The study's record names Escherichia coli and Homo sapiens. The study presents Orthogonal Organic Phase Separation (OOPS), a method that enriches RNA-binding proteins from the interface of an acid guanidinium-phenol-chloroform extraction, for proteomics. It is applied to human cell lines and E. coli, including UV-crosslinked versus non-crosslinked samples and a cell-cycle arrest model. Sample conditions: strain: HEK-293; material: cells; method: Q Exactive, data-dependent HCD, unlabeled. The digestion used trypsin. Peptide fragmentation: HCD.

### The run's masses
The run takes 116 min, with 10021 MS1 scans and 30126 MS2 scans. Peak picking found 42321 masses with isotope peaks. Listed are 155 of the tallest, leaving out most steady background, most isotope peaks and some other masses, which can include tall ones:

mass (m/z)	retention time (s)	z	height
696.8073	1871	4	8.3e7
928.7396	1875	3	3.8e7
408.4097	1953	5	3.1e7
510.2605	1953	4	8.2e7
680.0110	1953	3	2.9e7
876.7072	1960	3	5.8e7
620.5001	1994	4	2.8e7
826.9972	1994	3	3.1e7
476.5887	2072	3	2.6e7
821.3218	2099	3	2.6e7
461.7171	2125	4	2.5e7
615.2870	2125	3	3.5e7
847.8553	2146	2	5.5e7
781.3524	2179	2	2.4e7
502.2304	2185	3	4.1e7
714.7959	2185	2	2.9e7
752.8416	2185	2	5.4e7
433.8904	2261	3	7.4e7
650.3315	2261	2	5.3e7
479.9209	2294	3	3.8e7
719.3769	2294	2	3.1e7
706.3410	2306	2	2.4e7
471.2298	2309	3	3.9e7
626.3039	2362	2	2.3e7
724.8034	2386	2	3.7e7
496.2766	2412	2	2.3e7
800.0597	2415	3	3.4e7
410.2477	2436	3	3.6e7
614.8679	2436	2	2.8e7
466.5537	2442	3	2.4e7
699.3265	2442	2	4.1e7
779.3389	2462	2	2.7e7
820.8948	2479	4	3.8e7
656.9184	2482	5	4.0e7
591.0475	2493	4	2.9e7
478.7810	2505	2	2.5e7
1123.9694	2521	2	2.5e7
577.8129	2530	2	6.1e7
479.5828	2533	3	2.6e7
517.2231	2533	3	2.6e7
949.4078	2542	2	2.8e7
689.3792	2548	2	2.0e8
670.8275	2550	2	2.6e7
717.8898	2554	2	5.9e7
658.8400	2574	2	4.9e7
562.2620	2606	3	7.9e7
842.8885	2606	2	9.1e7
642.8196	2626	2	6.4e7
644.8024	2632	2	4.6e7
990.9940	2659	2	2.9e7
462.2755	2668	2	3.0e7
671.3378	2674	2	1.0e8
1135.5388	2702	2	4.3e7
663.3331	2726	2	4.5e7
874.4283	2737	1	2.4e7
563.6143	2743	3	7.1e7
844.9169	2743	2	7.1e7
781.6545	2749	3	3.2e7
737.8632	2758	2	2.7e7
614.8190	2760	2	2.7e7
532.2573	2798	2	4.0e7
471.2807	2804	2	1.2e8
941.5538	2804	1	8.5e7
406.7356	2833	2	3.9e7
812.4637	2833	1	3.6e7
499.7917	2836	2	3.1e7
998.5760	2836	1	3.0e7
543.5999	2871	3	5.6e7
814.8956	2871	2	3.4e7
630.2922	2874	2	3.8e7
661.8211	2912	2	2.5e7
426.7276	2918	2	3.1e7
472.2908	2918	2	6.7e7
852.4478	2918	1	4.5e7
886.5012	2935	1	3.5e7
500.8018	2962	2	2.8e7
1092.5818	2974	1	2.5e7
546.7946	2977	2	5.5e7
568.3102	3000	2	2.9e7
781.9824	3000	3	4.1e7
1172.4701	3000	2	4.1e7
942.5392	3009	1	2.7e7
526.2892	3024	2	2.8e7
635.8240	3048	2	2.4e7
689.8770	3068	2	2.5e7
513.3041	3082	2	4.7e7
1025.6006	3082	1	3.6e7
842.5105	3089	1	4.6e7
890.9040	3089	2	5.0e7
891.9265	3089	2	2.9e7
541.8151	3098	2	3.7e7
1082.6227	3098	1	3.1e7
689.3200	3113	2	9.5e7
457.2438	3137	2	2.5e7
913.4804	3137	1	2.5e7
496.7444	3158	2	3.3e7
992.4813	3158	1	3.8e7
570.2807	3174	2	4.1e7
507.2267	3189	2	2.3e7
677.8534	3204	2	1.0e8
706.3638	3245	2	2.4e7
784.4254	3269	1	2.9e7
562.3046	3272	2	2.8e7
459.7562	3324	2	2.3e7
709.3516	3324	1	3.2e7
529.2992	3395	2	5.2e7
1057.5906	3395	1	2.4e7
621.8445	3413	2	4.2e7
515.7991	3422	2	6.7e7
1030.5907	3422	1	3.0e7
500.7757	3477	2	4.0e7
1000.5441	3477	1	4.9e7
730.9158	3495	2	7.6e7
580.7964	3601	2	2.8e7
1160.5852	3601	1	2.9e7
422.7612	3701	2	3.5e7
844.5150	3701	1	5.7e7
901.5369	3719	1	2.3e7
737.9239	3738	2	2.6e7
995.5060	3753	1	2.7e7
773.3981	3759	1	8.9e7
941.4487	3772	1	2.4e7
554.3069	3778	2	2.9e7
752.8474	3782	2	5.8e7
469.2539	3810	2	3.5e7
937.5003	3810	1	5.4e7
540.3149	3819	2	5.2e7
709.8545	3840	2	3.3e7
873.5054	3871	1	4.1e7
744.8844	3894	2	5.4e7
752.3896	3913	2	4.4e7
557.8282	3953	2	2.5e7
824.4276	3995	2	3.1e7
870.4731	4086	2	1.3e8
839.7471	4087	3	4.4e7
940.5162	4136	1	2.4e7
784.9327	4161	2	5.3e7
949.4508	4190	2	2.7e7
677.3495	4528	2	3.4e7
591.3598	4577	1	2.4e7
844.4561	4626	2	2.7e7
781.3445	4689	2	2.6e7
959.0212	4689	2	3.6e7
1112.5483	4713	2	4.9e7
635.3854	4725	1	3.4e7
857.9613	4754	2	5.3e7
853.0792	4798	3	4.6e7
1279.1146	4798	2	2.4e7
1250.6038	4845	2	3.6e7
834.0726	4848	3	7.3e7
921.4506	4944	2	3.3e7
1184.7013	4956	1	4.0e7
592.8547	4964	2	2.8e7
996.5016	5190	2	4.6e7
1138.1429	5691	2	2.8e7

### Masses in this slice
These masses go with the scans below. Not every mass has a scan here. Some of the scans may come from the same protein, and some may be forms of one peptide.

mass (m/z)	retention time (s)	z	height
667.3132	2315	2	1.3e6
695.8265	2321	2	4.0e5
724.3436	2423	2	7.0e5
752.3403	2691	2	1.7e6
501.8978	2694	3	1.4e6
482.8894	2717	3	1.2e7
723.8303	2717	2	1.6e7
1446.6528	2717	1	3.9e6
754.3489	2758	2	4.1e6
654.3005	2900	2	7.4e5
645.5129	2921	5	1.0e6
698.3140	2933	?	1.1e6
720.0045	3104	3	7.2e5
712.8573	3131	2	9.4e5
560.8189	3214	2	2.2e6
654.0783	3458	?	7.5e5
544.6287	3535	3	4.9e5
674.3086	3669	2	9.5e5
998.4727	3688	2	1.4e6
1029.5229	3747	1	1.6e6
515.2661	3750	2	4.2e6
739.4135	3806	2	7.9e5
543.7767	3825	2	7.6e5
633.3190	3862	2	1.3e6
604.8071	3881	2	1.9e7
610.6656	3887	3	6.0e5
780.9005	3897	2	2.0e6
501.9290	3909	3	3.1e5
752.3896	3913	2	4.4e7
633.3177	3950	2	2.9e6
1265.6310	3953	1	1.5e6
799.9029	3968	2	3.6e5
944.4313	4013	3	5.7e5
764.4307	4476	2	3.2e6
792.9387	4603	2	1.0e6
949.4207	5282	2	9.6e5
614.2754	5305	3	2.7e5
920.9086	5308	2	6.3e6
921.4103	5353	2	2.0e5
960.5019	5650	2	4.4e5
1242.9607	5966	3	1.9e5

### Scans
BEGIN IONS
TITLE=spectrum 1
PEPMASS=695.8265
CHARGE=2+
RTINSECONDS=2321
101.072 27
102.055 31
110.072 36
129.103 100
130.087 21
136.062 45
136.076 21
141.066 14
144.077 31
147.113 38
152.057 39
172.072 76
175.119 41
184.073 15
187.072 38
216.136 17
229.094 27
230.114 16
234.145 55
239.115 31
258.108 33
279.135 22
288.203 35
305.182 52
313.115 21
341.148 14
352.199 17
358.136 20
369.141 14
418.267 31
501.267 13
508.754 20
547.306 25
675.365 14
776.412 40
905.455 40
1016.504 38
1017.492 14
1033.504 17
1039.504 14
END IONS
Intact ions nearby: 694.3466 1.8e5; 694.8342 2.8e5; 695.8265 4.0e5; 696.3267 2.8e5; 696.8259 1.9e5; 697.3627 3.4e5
Annotation: 147.11 (y1+), 234.15 (y2+), 305.18 (y3+), 418.27 (y4+), 547.31 (y5+), 675.37 (y6+), 776.41 (y7+), 905.46 (y8+), 1033.50 (y9+), 172.07 (b2+), 229.09 (b3+), 358.14 (b4+), 129.10 (y1-H2O+), 130.09 (y1-NH3+), 216.14 (y2-H2O+), 1016.50 (y9-NH3+), 508.75 (y9-NH3++), 144.08 (a2+), 187.07 (GE internal), 230.11 (TQ internal), 258.11 (EQ internal), 101.07 (Imm-Q), 102.06 (Imm-E)
Call: [+57.0215]-GGGEQETQELASK (prob. 70%)

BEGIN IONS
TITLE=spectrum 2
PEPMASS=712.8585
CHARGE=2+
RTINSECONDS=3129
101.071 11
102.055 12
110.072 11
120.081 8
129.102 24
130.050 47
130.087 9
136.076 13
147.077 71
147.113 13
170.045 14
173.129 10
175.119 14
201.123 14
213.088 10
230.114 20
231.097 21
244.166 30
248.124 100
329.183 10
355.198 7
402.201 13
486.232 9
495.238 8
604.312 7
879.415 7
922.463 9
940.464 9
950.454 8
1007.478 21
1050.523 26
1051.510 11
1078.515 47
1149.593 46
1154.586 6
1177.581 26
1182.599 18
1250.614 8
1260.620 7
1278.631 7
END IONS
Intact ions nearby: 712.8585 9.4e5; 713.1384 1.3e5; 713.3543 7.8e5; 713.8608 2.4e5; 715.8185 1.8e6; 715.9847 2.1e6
Annotation: 147.08 (y1+), 248.12 (y2+), 879.42 (b7+), 950.45 (b8+), 1007.48 (b9+), 1078.52 (b10+), 1177.58 (b11+), 1278.63 (b12+), 130.05 (y1-NH3+), 230.11 (y2-H2O+), 231.10 (y2-NH3+), 329.18 (y3-H2O+), 495.24 (b9-H2O++), 1260.62 (b12-H2O+), 102.06 (a1+), 922.46 (a8+), 1050.52 (a10+), 1149.59 (a11+), 173.13 (VT-CO internal), 201.12 (VT internal), 101.07 (Imm-Q), 136.08 (Imm-Y)
Call: EYRDLTTAGAVTQ (prob. 98%)

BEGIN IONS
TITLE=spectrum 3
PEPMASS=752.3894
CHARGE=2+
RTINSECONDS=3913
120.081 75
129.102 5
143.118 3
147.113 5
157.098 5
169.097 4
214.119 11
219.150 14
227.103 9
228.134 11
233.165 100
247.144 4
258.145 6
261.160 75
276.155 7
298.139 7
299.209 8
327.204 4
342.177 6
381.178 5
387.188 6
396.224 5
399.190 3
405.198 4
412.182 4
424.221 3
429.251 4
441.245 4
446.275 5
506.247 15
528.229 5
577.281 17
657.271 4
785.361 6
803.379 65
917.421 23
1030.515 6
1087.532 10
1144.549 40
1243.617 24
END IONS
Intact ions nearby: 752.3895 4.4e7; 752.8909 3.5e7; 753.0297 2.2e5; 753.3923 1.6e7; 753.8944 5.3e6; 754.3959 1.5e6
Annotation: 147.11 (y1+), 276.16 (y2+), 405.20 (y3+), 506.25 (y4+), 577.28 (y5+), 803.38 (y7+), 917.42 (y8+), 1030.52 (y9+), 1087.53 (y10+), 1144.55 (y11+), 1243.62 (y12+), 261.16 (b2+), 129.10 (y1-H2O+), 258.15 (y2-H2O+), 387.19 (y3-H2O+), 785.36 (y7-H2O+), 233.17 (a2+), 157.10 (VG internal), 214.12 (VGG internal), 219.15 (FV-CO internal), 227.10 (PE internal), 228.13 (LN internal), 247.14 (FV internal), 298.14 (PEA internal), 327.20 (VGGL internal), 342.18 (GGLN internal), 399.19 (PEAT internal), 412.18 (NPEA internal), 528.23 (PEATE internal), 657.27 (PEATEE internal), 120.08 (Imm-F)
Call: IFVGGLNPEATEEK (prob. 99%)

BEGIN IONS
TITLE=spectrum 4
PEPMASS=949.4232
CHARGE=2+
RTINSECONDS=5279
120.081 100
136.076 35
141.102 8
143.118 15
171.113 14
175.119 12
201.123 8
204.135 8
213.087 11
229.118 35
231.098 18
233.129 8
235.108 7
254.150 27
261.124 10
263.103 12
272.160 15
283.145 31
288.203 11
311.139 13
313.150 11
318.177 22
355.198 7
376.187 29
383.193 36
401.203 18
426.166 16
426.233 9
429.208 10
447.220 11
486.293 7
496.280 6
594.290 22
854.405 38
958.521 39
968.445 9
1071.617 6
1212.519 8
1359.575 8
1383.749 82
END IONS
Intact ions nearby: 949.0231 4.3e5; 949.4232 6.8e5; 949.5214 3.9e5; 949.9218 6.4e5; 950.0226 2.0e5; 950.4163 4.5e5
Annotation: no ion series assigned
Call: unknown

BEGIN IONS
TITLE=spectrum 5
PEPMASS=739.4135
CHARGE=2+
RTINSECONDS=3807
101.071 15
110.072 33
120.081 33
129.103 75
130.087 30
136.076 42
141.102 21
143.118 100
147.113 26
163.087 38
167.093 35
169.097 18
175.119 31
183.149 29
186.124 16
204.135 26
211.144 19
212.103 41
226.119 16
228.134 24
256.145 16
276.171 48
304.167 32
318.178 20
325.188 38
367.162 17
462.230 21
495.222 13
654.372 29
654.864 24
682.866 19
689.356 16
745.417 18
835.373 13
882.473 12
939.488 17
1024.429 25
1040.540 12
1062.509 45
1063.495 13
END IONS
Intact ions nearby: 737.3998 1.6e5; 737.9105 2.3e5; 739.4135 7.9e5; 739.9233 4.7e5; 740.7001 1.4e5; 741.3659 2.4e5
Annotation: 147.11 (y1+), 318.18 (y3+), 745.42 (y7+), 939.49 (y8+), 1040.54 (y9+), 682.87 (y12++), 211.14 (b2+), 325.19 (b3+), 129.10 (y1-H2O+), 130.09 (y1-NH3+), 183.15 (a2+), 110.07 (Imm-H)
Call: LPNLTH[+57.0215]LNLSGNK (prob. 30%)

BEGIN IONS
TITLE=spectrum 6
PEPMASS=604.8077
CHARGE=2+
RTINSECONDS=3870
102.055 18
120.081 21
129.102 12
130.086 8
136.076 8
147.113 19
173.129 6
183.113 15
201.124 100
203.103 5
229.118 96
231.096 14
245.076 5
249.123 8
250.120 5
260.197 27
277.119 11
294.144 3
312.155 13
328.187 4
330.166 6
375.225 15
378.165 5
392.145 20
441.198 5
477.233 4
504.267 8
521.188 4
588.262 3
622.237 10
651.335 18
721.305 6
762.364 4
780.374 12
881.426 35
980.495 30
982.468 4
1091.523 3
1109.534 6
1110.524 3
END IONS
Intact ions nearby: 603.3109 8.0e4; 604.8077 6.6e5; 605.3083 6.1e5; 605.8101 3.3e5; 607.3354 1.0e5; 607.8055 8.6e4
Annotation: 147.11 (y1+), 260.20 (y2+), 375.23 (y3+), 504.27 (y4+), 651.34 (y5+), 780.37 (y6+), 881.43 (y7+), 980.50 (y8+), 1109.53 (y9+), 229.12 (b2+), 328.19 (b3+), 129.10 (y1-H2O+), 130.09 (y1-NH3+), 762.36 (y6-H2O+), 1091.52 (y9-H2O+), 201.12 (a2+), 203.10 (TE-CO internal), 231.10 (TE internal), 245.08 (ED internal), 249.12 (EF-CO internal), 277.12 (EF internal), 312.16 (EVT-H2O internal), 330.17 (EVT internal), 378.17 (TEF internal), 392.15 (FED internal), 477.23 (VTEF internal), 521.19 (EFED internal), 102.06 (Imm-E), 120.08 (Imm-F)
Call: VEVTEFEDIK (prob. 99%)

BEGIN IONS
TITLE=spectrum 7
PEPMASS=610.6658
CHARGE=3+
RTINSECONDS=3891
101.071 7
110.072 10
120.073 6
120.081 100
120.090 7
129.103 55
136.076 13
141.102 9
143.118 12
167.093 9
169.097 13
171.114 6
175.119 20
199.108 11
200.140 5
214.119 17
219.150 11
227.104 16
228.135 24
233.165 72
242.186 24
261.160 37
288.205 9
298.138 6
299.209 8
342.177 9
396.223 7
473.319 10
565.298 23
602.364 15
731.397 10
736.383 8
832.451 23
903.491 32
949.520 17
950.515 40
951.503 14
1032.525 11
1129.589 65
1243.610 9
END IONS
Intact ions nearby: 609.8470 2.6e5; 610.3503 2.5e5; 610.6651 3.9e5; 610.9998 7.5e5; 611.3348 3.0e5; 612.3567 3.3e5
Against scan 3, the neutral mass is about 326.21 Da heavier. The peaks in common include that scan's b2+. Moved by the same mass: scan 3's y1+ to 473.32 (y3+ here), y2+ to 602.36 (y4+ here), y3+ to 731.40 (y5+ here), y4+ to 832.45 (y6+ here), y5+ to 903.49 (y7+ here).
Annotation: 175.12 (y1+), 288.21 (y2+), 473.32 (y3+), 602.36 (y4+), 731.40 (y5+), 832.45 (y6+), 903.49 (y7+), 1032.53 (y8+), 1129.59 (y9+), 565.30 (y9++), 1243.61 (y10+), 261.16 (b2+), 233.17 (a2+), 143.12 (GL-CO internal), 171.11 (GL internal), 199.11 (PE-CO internal), 200.14 (LN-CO internal), 214.12 (VGG internal), 227.10 (PE internal), 228.14 (LN internal), 298.14 (PEA internal), 299.21 (K[+57.0215]I internal), 342.18 (GGLN internal), 120.08 (Imm-F)
Call: IFVGGLNPEATEEK[+57.0215]IR (prob. 85%)

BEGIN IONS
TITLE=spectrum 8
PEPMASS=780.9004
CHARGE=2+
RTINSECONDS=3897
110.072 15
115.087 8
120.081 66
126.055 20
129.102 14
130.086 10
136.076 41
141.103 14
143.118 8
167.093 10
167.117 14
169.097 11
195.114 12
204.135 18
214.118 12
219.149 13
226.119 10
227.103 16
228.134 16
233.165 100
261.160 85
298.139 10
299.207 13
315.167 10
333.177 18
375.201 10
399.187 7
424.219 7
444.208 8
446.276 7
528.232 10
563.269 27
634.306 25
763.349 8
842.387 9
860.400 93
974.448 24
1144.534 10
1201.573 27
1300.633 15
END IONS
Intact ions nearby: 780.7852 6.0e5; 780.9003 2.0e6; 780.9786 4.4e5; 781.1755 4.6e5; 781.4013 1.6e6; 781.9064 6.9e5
Against scan 3, this peptide measures about 57.02 Da heavier. Shared peaks include scan 3's b2+. Moved by the same mass: scan 3's y2+ to 333.18, y4+ to 563.27, y5+ to 634.31, y7+ to 860.40, y8+ to 974.45.
Annotation: 333.18 (y2+), 563.27 (y4+), 634.31 (y5+), 763.35 (y6+), 860.40 (y7+), 974.45 (y8+), 1201.57 (y11+), 1300.63 (y12+), 261.16 (b2+), 129.10 (y1-H2O+), 130.09 (y1-NH3+), 315.17 (y2-H2O+), 444.21 (y3-H2O+), 842.39 (y7-H2O+), 233.17 (a2+), 214.12 (VGG internal), 227.10 (PE internal), 228.13 (LN internal), 298.14 (PEA internal), 399.19 (PEAT internal), 528.23 (PEATE internal), 120.08 (Imm-F)
Call: IFVGGLNPEATEE[+57.0215]K (prob. 70%); IFVGGLNPEATEEK[+57.0215] (prob. 5%)
Localization is not certain.

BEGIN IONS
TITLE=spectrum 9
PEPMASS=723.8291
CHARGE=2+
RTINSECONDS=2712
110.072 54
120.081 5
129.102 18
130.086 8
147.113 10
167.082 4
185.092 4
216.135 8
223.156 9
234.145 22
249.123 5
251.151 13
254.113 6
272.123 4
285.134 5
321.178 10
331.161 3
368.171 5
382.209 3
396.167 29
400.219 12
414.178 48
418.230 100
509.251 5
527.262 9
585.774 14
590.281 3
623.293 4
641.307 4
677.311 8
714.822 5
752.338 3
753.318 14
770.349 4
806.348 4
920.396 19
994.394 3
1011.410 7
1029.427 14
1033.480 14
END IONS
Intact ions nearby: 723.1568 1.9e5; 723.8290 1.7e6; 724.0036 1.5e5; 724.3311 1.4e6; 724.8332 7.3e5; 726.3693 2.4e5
Annotation: 147.11 (y1+), 234.15 (y2+), 321.18 (y3+), 418.23 (y4+), 590.28 (y6+), 677.31 (y7+), 806.35 (y8+), 920.40 (y9+), 1033.48 (y10+), 585.77 (y11++), 414.18 (b3+), 527.26 (b4+), 641.31 (b5+), 770.35 (b6+), 1029.43 (b9+), 129.10 (y1-H2O+), 130.09 (y1-NH3+), 216.14 (y2-H2O+), 400.22 (y4-H2O+), 396.17 (b3-H2O+), 509.25 (b4-H2O+), 623.29 (b5-H2O+), 752.34 (b6-H2O+), 753.32 (b6-NH3+), 1011.41 (b9-H2O+), 249.12 (a2+), 714.82 (precursor-H2O++), 167.08 (PS-H2O internal), 185.09 (PS internal), 223.16 (HL-CO internal), 251.15 (HL internal), 254.11 (PSS-H2O internal), 272.12 (PSS internal), 285.13 (FH internal), 110.07 (Imm-H), 120.08 (Imm-F)
Call: EFHLNESGDPSSK (prob. 99%)

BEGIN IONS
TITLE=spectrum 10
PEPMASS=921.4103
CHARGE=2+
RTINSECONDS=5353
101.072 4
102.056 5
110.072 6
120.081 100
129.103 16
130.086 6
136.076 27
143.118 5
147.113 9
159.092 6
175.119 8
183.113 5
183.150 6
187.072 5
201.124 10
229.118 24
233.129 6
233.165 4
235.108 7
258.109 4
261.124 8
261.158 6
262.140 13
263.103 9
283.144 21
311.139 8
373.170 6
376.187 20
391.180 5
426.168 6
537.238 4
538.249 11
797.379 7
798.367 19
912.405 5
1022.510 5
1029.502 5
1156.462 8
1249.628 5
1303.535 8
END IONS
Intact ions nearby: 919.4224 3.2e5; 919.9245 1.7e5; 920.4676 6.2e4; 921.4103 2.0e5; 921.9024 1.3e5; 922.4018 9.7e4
Annotation: 147.11 (y1+), 262.14 (y2+), 391.18 (y3+), 538.25 (y4+), 798.37 (y6+), 912.41 (y7+), 1156.46 (y9+), 1303.54 (y10+), 229.12 (b2+), 376.19 (b3+), 129.10 (y1-H2O+), 130.09 (y1-NH3+), 373.17 (y3-H2O+), 201.12 (a2+), 233.13 (PY-CO internal), 235.11 (DF-CO internal), 261.12 (PY internal), 263.10 (DF internal), 283.14 (FY-CO internal), 311.14 (FY internal), 426.17 (DFY internal), 102.06 (Imm-E), 120.08 (Imm-F), 136.08 (Imm-Y)
Call: IDFYFDENPYFEN[+0.9840]K (prob. 99%)

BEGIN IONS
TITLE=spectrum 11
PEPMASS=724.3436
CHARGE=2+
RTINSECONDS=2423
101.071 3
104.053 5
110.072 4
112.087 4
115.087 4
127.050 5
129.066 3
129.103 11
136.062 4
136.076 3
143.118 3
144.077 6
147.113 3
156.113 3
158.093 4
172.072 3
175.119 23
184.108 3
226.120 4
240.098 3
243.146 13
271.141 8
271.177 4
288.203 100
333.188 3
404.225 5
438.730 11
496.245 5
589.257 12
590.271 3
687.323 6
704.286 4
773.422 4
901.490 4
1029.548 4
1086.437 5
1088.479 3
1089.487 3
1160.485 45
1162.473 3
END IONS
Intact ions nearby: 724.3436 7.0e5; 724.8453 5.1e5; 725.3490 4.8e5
Annotation: 175.12 (y1+), 288.20 (y2+), 438.73 (y7++), 496.25 (y8++), 172.07 (b1+), 271.14 (b2+), 1160.49 (b10+), 158.09 (y1-NH3+), 271.18 (y2-NH3+), 1089.49 (y9-NH3+), 144.08 (a1+), 243.15 (a2+), 112.09 (Imm-R-NH3)
Call: [+57.0215]-NVADDTRSEDLR (prob. 90%)

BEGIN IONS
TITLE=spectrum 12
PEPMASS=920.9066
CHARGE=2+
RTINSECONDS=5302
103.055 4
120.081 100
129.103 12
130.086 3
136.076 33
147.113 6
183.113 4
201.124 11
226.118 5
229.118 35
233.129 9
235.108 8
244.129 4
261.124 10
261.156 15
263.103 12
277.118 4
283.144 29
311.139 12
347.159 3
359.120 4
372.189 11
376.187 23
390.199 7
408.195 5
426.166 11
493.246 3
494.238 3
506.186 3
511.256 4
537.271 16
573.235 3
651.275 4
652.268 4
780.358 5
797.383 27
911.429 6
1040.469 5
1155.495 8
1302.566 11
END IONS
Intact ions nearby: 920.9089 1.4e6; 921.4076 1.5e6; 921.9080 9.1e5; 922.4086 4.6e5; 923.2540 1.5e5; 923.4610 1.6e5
Relative to scan 10, the neutral mass is about 1.01 Da lighter. The peaks in common include scan 10's b2+, b3+ and y1+.
Annotation: 147.11 (y1+), 261.16 (y2+), 390.20 (y3+), 537.27 (y4+), 797.38 (y6+), 911.43 (y7+), 1040.47 (y8+), 1155.50 (y9+), 1302.57 (y10+), 229.12 (b2+), 376.19 (b3+), 129.10 (y1-H2O+), 130.09 (y1-NH3+), 244.13 (y2-NH3+), 372.19 (y3-H2O+), 780.36 (y6-NH3+), 201.12 (a2+), 233.13 (PY-CO internal), 235.11 (DF-CO internal), 261.12 (PY internal), 263.10 (DF internal), 277.12 (FE internal), 283.14 (FY-CO internal), 311.14 (FY internal), 359.12 (DEN internal), 408.20 (PYF internal), 426.17 (DFY internal), 506.19 (FDEN internal), 573.24 (DFYF internal), 651.28 (PYFEN internal), 120.08 (Imm-F), 136.08 (Imm-Y)
Call: IDFYFDENPYFENK (prob. 99%)

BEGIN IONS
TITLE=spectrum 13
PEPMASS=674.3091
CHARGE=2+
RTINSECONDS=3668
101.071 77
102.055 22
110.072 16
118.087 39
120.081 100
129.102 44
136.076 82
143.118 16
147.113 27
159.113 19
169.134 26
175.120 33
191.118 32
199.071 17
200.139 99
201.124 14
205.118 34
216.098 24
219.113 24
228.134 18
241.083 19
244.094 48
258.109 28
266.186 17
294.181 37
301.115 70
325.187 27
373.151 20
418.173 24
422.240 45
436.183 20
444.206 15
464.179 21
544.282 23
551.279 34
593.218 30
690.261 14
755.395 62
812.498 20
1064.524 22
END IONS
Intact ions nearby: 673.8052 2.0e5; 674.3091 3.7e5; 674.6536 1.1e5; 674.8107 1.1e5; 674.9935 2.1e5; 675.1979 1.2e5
Annotation: 118.09 (y1+), 205.12 (y2+), 755.40 (y7+), 244.09 (b2+), 301.12 (b3+), 464.18 (b4+), 593.22 (b5+), 444.21 (y4-H2O+), 101.07 (a1+), 216.10 (a2+), 436.18 (a4+), 294.18 (PPV internal), 325.19 (PVQ internal), 422.24 (PPVQ internal), 551.28 (PPVQE internal), 102.06 (Imm-E), 136.08 (Imm-Y)
Call: [+57.0215]-ADGYEPPVQESV (prob. 75%)

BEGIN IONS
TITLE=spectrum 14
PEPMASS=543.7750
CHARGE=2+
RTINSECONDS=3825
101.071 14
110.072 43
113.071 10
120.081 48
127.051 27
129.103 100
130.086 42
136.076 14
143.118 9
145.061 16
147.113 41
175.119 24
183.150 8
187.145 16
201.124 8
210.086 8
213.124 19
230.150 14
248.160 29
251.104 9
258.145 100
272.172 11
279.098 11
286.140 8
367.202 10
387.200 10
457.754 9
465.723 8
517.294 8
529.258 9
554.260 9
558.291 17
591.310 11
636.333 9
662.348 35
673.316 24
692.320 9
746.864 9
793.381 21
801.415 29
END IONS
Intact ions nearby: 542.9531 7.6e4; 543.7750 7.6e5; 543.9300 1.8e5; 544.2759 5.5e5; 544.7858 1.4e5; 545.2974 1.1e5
Annotation: 147.11 (y1+), 248.16 (y2+), 558.29 (y4+), 673.32 (y5+), 801.42 (y6+), 457.75 (y7++), 286.14 (b2+), 529.26 (b4+), 692.32 (b5+), 129.10 (y1-H2O+), 130.09 (y1-NH3+), 230.15 (y2-H2O+), 145.06 (a1+), 258.15 (a2+), 251.10 (DY-CO internal), 279.10 (DY internal), 554.26 (KDYF internal), 120.08 (Imm-F), 136.08 (Imm-Y)
Call: [+57.0215]-DLKDYFTK (prob. 80%); D[+57.0215]LKDYFTK (prob. 10%)
Localization is not certain.

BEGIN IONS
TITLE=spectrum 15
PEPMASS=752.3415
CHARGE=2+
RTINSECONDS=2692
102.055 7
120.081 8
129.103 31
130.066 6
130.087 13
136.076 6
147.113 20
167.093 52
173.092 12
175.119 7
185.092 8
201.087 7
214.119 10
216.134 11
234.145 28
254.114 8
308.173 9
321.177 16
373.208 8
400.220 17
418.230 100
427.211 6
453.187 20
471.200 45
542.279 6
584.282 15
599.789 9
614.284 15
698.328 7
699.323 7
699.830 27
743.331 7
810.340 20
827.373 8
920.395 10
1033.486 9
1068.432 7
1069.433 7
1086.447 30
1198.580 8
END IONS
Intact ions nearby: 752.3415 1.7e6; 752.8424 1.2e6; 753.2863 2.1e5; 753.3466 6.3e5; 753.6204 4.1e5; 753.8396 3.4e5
Compared with scan 9, this peptide measures about 57.02 Da heavier. Recurring here: that scan's y1+, y2+, y3+, y4+, y9+ and y10+. Moved by the same mass: scan 9's b3+ to 471.20, b4+ to 584.28, b5+ to 698.33, b6+ to 827.37, b9+ to 1086.45.
Annotation: 147.11 (y1+), 234.15 (y2+), 321.18 (y3+), 418.23 (y4+), 920.40 (y9+), 1033.49 (y10+), 614.28 (y11++), 471.20 (b3+), 584.28 (b4+), 698.33 (b5+), 827.37 (b6+), 1086.45 (b9+), 129.10 (y1-H2O+), 130.09 (y1-NH3+), 216.13 (y2-H2O+), 400.22 (y4-H2O+), 453.19 (b3-H2O+), 810.34 (b6-NH3+), 1068.43 (b9-H2O+), 1069.43 (b9-NH3+), 102.06 (a1+), 743.33 (precursor-H2O++), 185.09 (PS internal), 308.17 (H[+57.0215]L internal), 120.08 (Imm-F)
Call: EFH[+57.0215]LNESGDPSSK (prob. 70%)

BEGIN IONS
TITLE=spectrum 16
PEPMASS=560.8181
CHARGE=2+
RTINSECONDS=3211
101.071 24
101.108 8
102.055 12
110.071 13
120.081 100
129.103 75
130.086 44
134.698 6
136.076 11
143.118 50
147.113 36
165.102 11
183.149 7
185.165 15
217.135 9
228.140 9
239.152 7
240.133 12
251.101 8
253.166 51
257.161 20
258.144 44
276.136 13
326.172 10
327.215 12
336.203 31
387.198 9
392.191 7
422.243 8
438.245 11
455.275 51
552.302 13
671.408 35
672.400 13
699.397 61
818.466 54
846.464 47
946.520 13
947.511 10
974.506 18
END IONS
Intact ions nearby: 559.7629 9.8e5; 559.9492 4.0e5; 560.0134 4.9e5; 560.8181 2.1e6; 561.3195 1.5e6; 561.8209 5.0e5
Annotation: 147.11 (y1+), 422.24 (y3+), 327.22 (b2+), 455.28 (b3+), 699.40 (b5+), 846.46 (b6+), 129.10 (y1-H2O+), 130.09 (y1-NH3+), 257.16 (y2-H2O+), 258.14 (y2-NH3+), 438.25 (b3-NH3+), 143.12 (a1+), 818.47 (a6+), 552.30 (precursor-NH3++), 276.14 (FQ internal), 101.07 (Imm-Q), 101.11 (Imm-K), 120.08 (Imm-F)
Call: [+57.0215]-LRQPFFQK (prob. 65%)

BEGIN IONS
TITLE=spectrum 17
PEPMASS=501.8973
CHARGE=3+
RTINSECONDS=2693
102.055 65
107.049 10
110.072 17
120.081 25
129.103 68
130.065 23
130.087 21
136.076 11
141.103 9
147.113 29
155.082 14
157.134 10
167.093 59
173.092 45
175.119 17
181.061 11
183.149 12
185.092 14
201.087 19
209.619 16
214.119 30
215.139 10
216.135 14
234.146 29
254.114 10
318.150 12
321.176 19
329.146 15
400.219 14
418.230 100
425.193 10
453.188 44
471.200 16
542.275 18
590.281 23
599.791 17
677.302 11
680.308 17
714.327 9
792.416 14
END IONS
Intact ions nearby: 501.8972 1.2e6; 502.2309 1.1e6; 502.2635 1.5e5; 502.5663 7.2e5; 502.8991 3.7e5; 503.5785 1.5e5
Compared with scan 9, the neutral mass is about 57.03 Da heavier. Shared peaks include scan 9's y1+, y2+, y3+, y4+ and y6+. Moved by the same mass: scan 9's b3+ to 471.20.
Annotation: 147.11 (y1+), 234.15 (y2+), 321.18 (y3+), 418.23 (y4+), 209.62 (y4++), 590.28 (y6+), 471.20 (b3+), 129.10 (y1-H2O+), 130.09 (y1-NH3+), 216.14 (y2-H2O+), 400.22 (y4-H2O+), 453.19 (b3-H2O+), 680.31 (b5-H2O+), 185.09 (PS internal), 102.06 (Imm-E), 110.07 (Imm-H), 120.08 (Imm-F)
Call: [+57.0215]-EFHLNESGDPSSK (prob. 50%); EFH[+57.0215]LNESGDPSSK (prob. 15%)
Localization is not certain.

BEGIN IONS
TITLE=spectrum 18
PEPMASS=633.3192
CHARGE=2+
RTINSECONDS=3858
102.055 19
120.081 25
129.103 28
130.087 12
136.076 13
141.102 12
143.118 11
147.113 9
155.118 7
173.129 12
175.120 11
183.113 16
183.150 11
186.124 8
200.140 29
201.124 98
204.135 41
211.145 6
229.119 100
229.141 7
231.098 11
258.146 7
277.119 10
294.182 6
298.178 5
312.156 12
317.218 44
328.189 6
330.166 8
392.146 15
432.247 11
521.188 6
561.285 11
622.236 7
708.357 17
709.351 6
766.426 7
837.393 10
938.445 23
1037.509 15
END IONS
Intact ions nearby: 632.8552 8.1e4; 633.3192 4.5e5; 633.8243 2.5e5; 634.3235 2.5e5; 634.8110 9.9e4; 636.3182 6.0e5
Annotation: 204.14 (y1+), 317.22 (y2+), 432.25 (y3+), 561.29 (y4+), 708.36 (y5+), 837.39 (y6+), 938.45 (y7+), 1037.51 (y8+), 229.12 (b2+), 328.19 (b3+), 186.12 (y1-H2O+), 201.12 (a2+), 231.10 (TE internal), 277.12 (EF internal), 312.16 (EVT-H2O internal), 330.17 (EVT internal), 392.15 (FED internal), 521.19 (EFED internal), 102.06 (Imm-E), 120.08 (Imm-F)
Call: VEVTEFEDIK[+57.0215] (prob. 35%); VEVTEFED[+57.0215]IK (prob. 15%)
Localization is not certain.

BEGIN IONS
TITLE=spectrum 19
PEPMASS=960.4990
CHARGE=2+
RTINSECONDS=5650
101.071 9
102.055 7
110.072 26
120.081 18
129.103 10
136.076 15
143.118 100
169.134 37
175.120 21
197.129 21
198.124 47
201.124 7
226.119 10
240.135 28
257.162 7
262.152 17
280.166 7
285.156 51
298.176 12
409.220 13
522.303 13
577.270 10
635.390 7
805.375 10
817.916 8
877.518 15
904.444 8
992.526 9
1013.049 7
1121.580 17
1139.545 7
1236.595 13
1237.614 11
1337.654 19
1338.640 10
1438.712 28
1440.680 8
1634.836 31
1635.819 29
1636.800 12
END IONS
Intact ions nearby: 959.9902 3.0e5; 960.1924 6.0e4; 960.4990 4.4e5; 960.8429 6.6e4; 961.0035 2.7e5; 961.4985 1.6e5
Annotation: 175.12 (y1+), 262.15 (y2+), 409.22 (y3+), 522.30 (y4+), 635.39 (y5+), 1634.84 (y13+), 817.92 (y13++), 1139.55 (b10-NH3+), 101.07 (Imm-Q), 102.06 (Imm-E), 120.08 (Imm-F)
Call: VSVKIQEPC[+57.0215]DEILFSR (prob. 90%)

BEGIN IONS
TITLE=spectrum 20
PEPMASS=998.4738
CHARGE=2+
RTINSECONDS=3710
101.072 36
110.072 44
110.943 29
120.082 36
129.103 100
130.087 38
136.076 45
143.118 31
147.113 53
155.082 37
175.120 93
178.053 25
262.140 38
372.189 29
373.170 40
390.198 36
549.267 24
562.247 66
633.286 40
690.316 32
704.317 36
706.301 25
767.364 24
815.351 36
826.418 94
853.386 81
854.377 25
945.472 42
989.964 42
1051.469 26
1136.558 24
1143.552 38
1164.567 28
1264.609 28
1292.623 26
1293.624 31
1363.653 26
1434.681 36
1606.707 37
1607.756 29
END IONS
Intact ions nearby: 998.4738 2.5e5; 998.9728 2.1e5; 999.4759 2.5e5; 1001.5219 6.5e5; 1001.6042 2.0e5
Annotation: 147.11 (y1+), 262.14 (y2+), 390.20 (y3+), 562.25 (y5+), 633.29 (y6+), 704.32 (y7+), 945.47 (y9+), 1143.55 (y11+), 853.39 (b6+), 1051.47 (b8+), 1164.57 (b9+), 1292.62 (b10+), 1363.65 (b11+), 1434.68 (b12+), 129.10 (y1-H2O+), 130.09 (y1-NH3+), 372.19 (y3-H2O+), 373.17 (y3-NH3+), 815.35 (y8-NH3+), 989.96 (precursor-NH3++), 101.07 (Imm-Q), 120.08 (Imm-F), 1293.62 (b10+ isotope)
Call: [+57.0215]-FSREEFPTLQAAGDQDK (prob. 50%); FSRE[+57.0215]EFPTLQAAGDQDK (prob. 10%); FSREE[+57.0215]FPTLQAAGDQDK (prob. 10%)
Localization is not certain.

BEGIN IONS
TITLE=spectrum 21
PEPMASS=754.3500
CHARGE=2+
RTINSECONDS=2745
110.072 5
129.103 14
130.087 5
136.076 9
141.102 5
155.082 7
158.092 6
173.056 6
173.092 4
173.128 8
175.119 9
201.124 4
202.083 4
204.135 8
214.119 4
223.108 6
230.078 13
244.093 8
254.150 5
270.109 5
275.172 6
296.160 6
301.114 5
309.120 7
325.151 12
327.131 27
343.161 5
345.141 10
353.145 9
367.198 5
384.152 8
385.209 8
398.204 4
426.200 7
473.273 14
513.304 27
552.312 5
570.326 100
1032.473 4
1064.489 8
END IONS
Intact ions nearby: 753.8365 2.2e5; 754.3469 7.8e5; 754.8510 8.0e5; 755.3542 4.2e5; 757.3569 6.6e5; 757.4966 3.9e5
Annotation: no ion series assigned
Call: unidentified

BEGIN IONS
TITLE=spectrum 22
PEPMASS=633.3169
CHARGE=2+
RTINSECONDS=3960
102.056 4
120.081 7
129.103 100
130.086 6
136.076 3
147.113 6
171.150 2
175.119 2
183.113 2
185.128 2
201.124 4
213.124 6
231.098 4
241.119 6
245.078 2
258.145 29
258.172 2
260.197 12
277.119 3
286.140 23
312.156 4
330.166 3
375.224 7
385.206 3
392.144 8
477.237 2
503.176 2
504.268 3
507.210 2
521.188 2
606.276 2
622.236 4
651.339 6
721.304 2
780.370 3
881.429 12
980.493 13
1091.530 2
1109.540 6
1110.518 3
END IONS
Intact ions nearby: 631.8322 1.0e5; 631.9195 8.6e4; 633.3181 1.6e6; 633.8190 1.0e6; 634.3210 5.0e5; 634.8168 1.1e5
Against scan 6, the neutral mass is about 57.02 Da heavier. Recurring here: that scan's y2+, y3+, y4+, y5+, y6+, y7+, y8+ and y9+. Moved by the same mass: scan 6's b2+ to 286.14, b3+ to 385.21.
Annotation: 147.11 (y1+), 260.20 (y2+), 375.22 (y3+), 504.27 (y4+), 651.34 (y5+), 780.37 (y6+), 881.43 (y7+), 980.49 (y8+), 1109.54 (y9+), 286.14 (b2+), 385.21 (b3+), 130.09 (y1-NH3+), 1091.53 (y9-H2O+), 129.10 (a1+), 258.15 (a2+), 183.11 (VT-H2O internal), 201.12 (VT internal), 231.10 (TE internal), 245.08 (ED internal), 277.12 (EF internal), 312.16 (EVT-H2O internal), 330.17 (EVT internal), 392.14 (FED internal), 477.24 (VTEF internal), 507.21 (TEFE internal), 521.19 (EFED internal), 102.06 (Imm-E), 120.08 (Imm-F)
Call: [+57.0215]-VEVTEFEDIK (prob. 85%)

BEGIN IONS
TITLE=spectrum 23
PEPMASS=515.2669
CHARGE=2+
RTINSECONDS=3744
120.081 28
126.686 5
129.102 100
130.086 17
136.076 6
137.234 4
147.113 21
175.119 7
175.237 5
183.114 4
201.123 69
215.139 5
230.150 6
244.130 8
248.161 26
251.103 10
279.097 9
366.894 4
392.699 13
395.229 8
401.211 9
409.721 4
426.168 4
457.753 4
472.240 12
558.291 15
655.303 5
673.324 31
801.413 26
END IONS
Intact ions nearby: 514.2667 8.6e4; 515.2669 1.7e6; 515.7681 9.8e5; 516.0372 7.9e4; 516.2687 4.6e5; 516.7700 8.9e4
Annotation: 147.11 (y1+), 248.16 (y2+), 395.23 (y3+), 558.29 (y4+), 673.32 (y5+), 801.41 (y6+), 401.21 (y6++), 457.75 (y7++), 472.24 (b4+), 129.10 (y1-H2O+), 130.09 (y1-NH3+), 230.15 (y2-H2O+), 655.30 (y5-H2O+), 392.70 (y6-NH3++), 201.12 (a2+), 244.13 (KD internal), 251.10 (DY-CO internal), 279.10 (DY internal), 426.17 (DYF internal), 120.08 (Imm-F), 136.08 (Imm-Y)
Call: DLKDYFTK (prob. 99%)

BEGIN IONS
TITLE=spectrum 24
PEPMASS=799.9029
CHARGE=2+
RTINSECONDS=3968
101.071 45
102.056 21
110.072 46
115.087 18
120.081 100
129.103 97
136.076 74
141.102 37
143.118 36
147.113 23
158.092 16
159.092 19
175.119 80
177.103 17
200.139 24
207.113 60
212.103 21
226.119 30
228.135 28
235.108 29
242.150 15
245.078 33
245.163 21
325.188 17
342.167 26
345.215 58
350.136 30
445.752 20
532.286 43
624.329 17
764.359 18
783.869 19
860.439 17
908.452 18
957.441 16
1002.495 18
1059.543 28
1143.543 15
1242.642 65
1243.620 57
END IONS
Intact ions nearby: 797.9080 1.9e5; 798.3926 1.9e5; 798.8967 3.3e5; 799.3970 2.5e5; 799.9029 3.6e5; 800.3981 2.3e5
Annotation: 175.12 (y1+), 532.29 (y4+), 1002.50 (y8+), 1059.54 (y9+), 1243.62 (y11+), 228.14 (b3+), 158.09 (y1-NH3+), 200.14 (a3+), 101.07 (Imm-Q), 120.08 (Imm-F), 136.08 (Imm-Y)
Call: GGLQPSGPPQ[+0.9840]FPPYR (prob. 80%)

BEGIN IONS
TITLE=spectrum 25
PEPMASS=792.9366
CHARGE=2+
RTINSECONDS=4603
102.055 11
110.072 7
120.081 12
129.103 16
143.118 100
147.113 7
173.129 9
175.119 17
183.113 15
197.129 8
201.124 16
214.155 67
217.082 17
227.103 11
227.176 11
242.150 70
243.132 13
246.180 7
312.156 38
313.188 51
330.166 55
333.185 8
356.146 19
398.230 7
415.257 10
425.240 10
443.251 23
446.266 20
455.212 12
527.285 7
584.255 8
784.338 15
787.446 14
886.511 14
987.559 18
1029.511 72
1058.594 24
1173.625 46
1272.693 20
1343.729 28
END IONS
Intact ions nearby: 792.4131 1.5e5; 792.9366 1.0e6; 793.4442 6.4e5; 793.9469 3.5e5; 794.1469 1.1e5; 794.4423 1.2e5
Annotation: 175.12 (y1+), 333.19 (y3+), 787.45 (y7+), 886.51 (y8+), 987.56 (y9+), 1058.59 (y10+), 1173.63 (y11+), 1272.69 (y12+), 1343.73 (y13+), 242.15 (b2+), 313.19 (b3+), 527.29 (b5+), 143.12 (a1+), 214.16 (a2+), 173.13 (TV-CO internal), 183.11 (TV-H2O internal), 201.12 (TV internal)
Call: [+57.0215]-LAAVDATVNQVLASR (prob. 65%)

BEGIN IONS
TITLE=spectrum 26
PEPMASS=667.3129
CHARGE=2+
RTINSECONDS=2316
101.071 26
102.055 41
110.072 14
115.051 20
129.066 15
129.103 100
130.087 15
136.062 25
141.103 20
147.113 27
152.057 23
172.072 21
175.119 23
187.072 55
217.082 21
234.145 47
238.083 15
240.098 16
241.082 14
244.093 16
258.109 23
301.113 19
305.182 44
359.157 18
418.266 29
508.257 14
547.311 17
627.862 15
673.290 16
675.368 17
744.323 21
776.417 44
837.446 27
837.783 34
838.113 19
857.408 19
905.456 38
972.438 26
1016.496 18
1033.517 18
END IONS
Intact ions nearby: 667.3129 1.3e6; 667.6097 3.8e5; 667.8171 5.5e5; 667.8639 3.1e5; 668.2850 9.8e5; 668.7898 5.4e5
Annotation: 147.11 (y1+), 234.15 (y2+), 305.18 (y3+), 418.27 (y4+), 547.31 (y5+), 675.37 (y6+), 776.42 (y7+), 905.46 (y8+), 1033.52 (y9+), 115.05 (b2+), 172.07 (b3+), 301.11 (b4+), 129.10 (y1-H2O+), 130.09 (y1-NH3+), 1016.50 (y9-NH3+), 508.26 (y9-H2O++), 244.09 (GGE internal), 359.16 (QET internal), 101.07 (Imm-Q), 102.06 (Imm-E)
Call: GGGEQETQELASK (prob. 99%)

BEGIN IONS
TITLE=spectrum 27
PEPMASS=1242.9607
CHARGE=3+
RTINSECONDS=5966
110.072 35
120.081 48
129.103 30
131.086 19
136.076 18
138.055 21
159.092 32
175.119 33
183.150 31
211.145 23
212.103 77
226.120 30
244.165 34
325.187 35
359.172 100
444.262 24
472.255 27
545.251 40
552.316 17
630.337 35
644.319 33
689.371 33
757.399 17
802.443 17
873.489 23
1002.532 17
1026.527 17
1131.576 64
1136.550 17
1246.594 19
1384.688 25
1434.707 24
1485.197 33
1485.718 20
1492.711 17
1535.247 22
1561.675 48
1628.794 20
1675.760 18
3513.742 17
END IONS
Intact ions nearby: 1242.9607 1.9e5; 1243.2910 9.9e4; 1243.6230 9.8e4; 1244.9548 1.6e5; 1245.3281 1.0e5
Annotation: 175.12 (y1+), 552.32 (y4+), 689.37 (y5+), 802.44 (y6+), 873.49 (y7+), 1002.53 (y8+), 1131.58 (y9+), 1246.59 (y10+), 1384.69 (y24++), 1485.72 (y26++), 1535.25 (y27++), 211.15 (b2+), 325.19 (b3+), 472.26 (b4+), 757.40 (b6+), 183.15 (a2+), 444.26 (a4+), 212.10 (PN internal), 226.12 (PQ internal), 359.17 (PNF internal), 545.25 (PNFW internal), 644.32 (PNFWV internal), 110.07 (Imm-H), 120.08 (Imm-F), 136.08 (Imm-Y), 159.09 (Imm-W)
Call: IPNFWVTTFVN[+0.9840]HPQVSALLGEEDEEALHYLTR (prob. 30%); IPNFWVTTFVNHPQVSALLGEEDEEALHYLTR with an M+1 precursor (prob. 5%); IPNFWVTTFVNHPQ[+0.9840]VSALLGEEDEEALHYLTR (prob. 5%)

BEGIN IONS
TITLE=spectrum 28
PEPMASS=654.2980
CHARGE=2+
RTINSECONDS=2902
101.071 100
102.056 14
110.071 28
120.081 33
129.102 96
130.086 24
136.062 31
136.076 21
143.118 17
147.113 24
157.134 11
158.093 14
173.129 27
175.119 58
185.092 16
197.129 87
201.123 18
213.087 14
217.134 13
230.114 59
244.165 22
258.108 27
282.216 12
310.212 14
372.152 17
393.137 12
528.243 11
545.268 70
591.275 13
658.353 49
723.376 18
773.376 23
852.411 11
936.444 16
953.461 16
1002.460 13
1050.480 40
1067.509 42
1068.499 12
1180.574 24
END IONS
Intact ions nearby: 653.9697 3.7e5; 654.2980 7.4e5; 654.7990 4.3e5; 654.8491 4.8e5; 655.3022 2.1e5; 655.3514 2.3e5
Annotation: 175.12 (y1+), 545.27 (y5+), 658.35 (y6+), 773.38 (y7+), 936.44 (y8+), 1050.48 (y9+), 258.11 (b2+), 372.15 (b3+), 158.09 (y1-NH3+), 528.24 (y5-NH3+), 101.07 (a1+), 230.11 (a2+), 185.09 (PS internal), 102.06 (Imm-E), 136.08 (Imm-Y)
Call: [+57.0215]-AENYDIPSADR (prob. 60%); AE[+57.0215]NYDIPSADR (prob. 10%)
Localization is not certain.

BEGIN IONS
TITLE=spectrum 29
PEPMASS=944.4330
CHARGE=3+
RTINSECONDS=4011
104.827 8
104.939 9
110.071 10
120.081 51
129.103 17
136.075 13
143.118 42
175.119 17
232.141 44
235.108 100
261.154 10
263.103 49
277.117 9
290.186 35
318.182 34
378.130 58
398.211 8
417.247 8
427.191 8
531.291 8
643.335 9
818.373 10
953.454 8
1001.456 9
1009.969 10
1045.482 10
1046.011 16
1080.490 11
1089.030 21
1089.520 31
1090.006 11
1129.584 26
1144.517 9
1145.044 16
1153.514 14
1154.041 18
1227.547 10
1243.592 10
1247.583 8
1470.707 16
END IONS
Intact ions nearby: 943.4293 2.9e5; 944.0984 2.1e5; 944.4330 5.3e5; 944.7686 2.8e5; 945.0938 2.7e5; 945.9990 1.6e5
Annotation: 261.15 (y2+), 398.21 (y3+), 953.45 (y15++), 1046.01 (y17++), 1089.52 (y18++), 1154.04 (y19++), 1227.55 (y20++), 263.10 (b2+), 378.13 (b3+), 129.10 (y1-H2O+), 1001.46 (y16-H2O++), 1080.49 (y18-H2O++), 1145.04 (y19-H2O++), 235.11 (a2+), 277.12 (FE internal), 110.07 (Imm-H), 120.08 (Imm-F)
Call: DFDFESANAQFN[+0.9840]KEEIDREFHNK (prob. 60%); DFDFESANAQ[+0.9840]FNKEEIDREFHNK (prob. 10%); DFDFESAN[+0.9840]AQFNKEEIDREFHNK (prob. 5%)
Localization is not certain.

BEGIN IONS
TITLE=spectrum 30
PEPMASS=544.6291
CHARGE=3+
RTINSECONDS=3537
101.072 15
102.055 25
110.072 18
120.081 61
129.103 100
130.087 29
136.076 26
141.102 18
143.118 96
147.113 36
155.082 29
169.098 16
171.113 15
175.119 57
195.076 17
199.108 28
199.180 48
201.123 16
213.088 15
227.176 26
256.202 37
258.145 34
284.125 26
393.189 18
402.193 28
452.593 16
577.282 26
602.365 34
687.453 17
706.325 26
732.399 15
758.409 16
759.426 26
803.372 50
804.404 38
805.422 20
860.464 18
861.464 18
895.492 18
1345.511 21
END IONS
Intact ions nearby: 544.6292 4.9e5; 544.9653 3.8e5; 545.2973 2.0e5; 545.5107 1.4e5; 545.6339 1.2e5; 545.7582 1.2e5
Relative to scan 3, the neutral mass is about 128.10 Da heavier. The peaks in common include scan 3's y1+, y5+ and y7+.
Annotation: 147.11 (y1+), 577.28 (y5+), 706.33 (y6+), 803.37 (y7+), 402.19 (y7++), 602.37 (b6+), 129.10 (y1-H2O+), 130.09 (y1-NH3+), 258.15 (y2-H2O+), 393.19 (y7-H2O++), 102.06 (Imm-E), 120.08 (Imm-F)
Call: KIFVGGLNPEATEEK (prob. 90%)

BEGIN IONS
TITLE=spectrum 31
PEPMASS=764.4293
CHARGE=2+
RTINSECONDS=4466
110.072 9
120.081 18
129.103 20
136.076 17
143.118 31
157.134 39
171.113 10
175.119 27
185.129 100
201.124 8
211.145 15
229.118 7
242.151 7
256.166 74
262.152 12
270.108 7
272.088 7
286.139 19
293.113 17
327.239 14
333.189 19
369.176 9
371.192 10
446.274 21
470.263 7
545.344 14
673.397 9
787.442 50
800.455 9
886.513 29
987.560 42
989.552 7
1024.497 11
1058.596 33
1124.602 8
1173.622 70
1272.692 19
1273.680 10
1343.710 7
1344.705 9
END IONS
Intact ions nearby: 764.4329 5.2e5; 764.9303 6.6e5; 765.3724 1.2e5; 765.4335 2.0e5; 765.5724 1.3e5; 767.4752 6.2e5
Annotation: 175.12 (y1+), 262.15 (y2+), 333.19 (y3+), 446.27 (y4+), 545.34 (y5+), 673.40 (y6+), 787.44 (y7+), 886.51 (y8+), 987.56 (y9+), 1058.60 (y10+), 1173.62 (y11+), 1272.69 (y12+), 185.13 (b2+), 256.17 (b3+), 470.26 (b5+), 157.13 (a2+), 143.12 (AV-CO internal), 171.11 (AV internal), 201.12 (TV internal), 242.15 (AAV internal), 286.14 (AVD internal)
Call: LAAVDATVNQVLASR (prob. 99%)

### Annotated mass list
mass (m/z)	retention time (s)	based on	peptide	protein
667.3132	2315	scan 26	GGGEQETQELASK	PURB
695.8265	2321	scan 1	[+57.0215]-GGGEQETQELASK (uncertain)	PURB, if the peptide is right
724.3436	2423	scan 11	[+57.0215]-NVADDTRSEDLR	SRSF10
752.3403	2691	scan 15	EFH[+57.0215]LNESGDPSSK (uncertain)	SET (or a close relative), if the peptide is right
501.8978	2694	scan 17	[+57.0215]-EFHLNESGDPSSK (uncertain)	SET (or a close relative), if the peptide is right
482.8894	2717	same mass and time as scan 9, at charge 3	EFHLNESGDPSSK	SET (or a close relative)
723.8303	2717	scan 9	EFHLNESGDPSSK	SET (or a close relative)
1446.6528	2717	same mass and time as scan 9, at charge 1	EFHLNESGDPSSK	SET (or a close relative)
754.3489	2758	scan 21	no label	-
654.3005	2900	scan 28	[+57.0215]-AENYDIPSADR (uncertain)	UBA1, if the peptide is right
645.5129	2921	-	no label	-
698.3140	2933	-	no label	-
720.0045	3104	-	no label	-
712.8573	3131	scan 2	EYRDLTTAGAVTQ	RPL18A
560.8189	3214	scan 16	[+57.0215]-LRQPFFQK (uncertain)	SET (or a close relative), if the peptide is right
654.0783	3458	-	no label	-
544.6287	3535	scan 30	KIFVGGLNPEATEEK	HNRNPAB (or a close relative)
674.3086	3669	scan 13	[+57.0215]-ADGYEPPVQESV (uncertain)	RPS3A, if the peptide is right
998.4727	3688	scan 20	[+57.0215]-FSREEFPTLQAAGDQDK (uncertain)	PRRC2A, if the peptide is right
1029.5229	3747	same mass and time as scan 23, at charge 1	DLKDYFTK	HNRNPAB (or a close relative)
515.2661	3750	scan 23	DLKDYFTK	HNRNPAB (or a close relative)
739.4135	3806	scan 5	LPNLTH[+57.0215]LNLSGNK (only a guess)	ANP32B, if the peptide is right
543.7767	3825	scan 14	[+57.0215]-DLKDYFTK (site uncertain)	HNRNPAB (or a close relative)
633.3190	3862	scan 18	VEVTEFEDIK[+57.0215] (only a guess)	SET (or a close relative), if the peptide is right
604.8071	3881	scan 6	VEVTEFEDIK	SET (or a close relative)
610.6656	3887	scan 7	IFVGGLNPEATEEK[+57.0215]IR	HNRNPAB (or a close relative)
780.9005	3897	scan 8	IFVGGLNPEATEE[+57.0215]K (uncertain)	HNRNPAB (or a close relative), if the peptide is right
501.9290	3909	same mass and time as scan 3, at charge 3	IFVGGLNPEATEEK	HNRNPAB (or a close relative)
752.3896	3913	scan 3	IFVGGLNPEATEEK	HNRNPAB (or a close relative)
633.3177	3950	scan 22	[+57.0215]-VEVTEFEDIK	SET (or a close relative)
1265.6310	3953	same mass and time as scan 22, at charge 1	[+57.0215]-VEVTEFEDIK	SET (or a close relative)
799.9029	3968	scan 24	GGLQPSGPPQ[+0.9840]FPPYR (uncertain)	PRRC2A, if the peptide is right
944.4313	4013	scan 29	DFDFESANAQFN[+0.9840]KEEIDREFHNK (site uncertain)	LSM14A
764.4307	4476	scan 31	LAAVDATVNQVLASR	PDIA6
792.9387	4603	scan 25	[+57.0215]-LAAVDATVNQVLASR (uncertain)	PDIA6, if the peptide is right
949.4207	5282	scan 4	no label	-
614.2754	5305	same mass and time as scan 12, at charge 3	IDFYFDENPYFENK	SET (or a close relative)
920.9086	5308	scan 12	IDFYFDENPYFENK	SET (or a close relative)
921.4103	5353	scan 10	IDFYFDENPYFEN[+0.9840]K	SET (or a close relative)
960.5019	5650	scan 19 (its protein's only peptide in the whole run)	VSVKIQEPC[+57.0215]DEILFSR	yhaM (rests on one peptide)
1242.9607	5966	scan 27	IPNFWVTTFVN[+0.9840]HPQVSALLGEEDEEALHYLTR (only a guess)	SET, if the peptide is right

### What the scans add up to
- Scans 3, 7, 14, 23 and 30: 4 peptides of Isoform 3 of Heterogeneous nuclear ribonucleoprotein A/B (HNRNPAB, Q99729-3, Homo sapiens). These scans cover residues 85-92 and 155-171 of its 285 residues. Each could also come from a close relative. Scan 8 may belong here too.
- Scans 6, 9, 10, 12 and 22: 3 peptides of Protein SET (SET, Q01105, Homo sapiens). These scans cover residues 123-132, 137-150 and 155-167 of its 290 residues. Each could also come from a close relative. Scans 15, 16, 17, 18 and 27 may belong here too.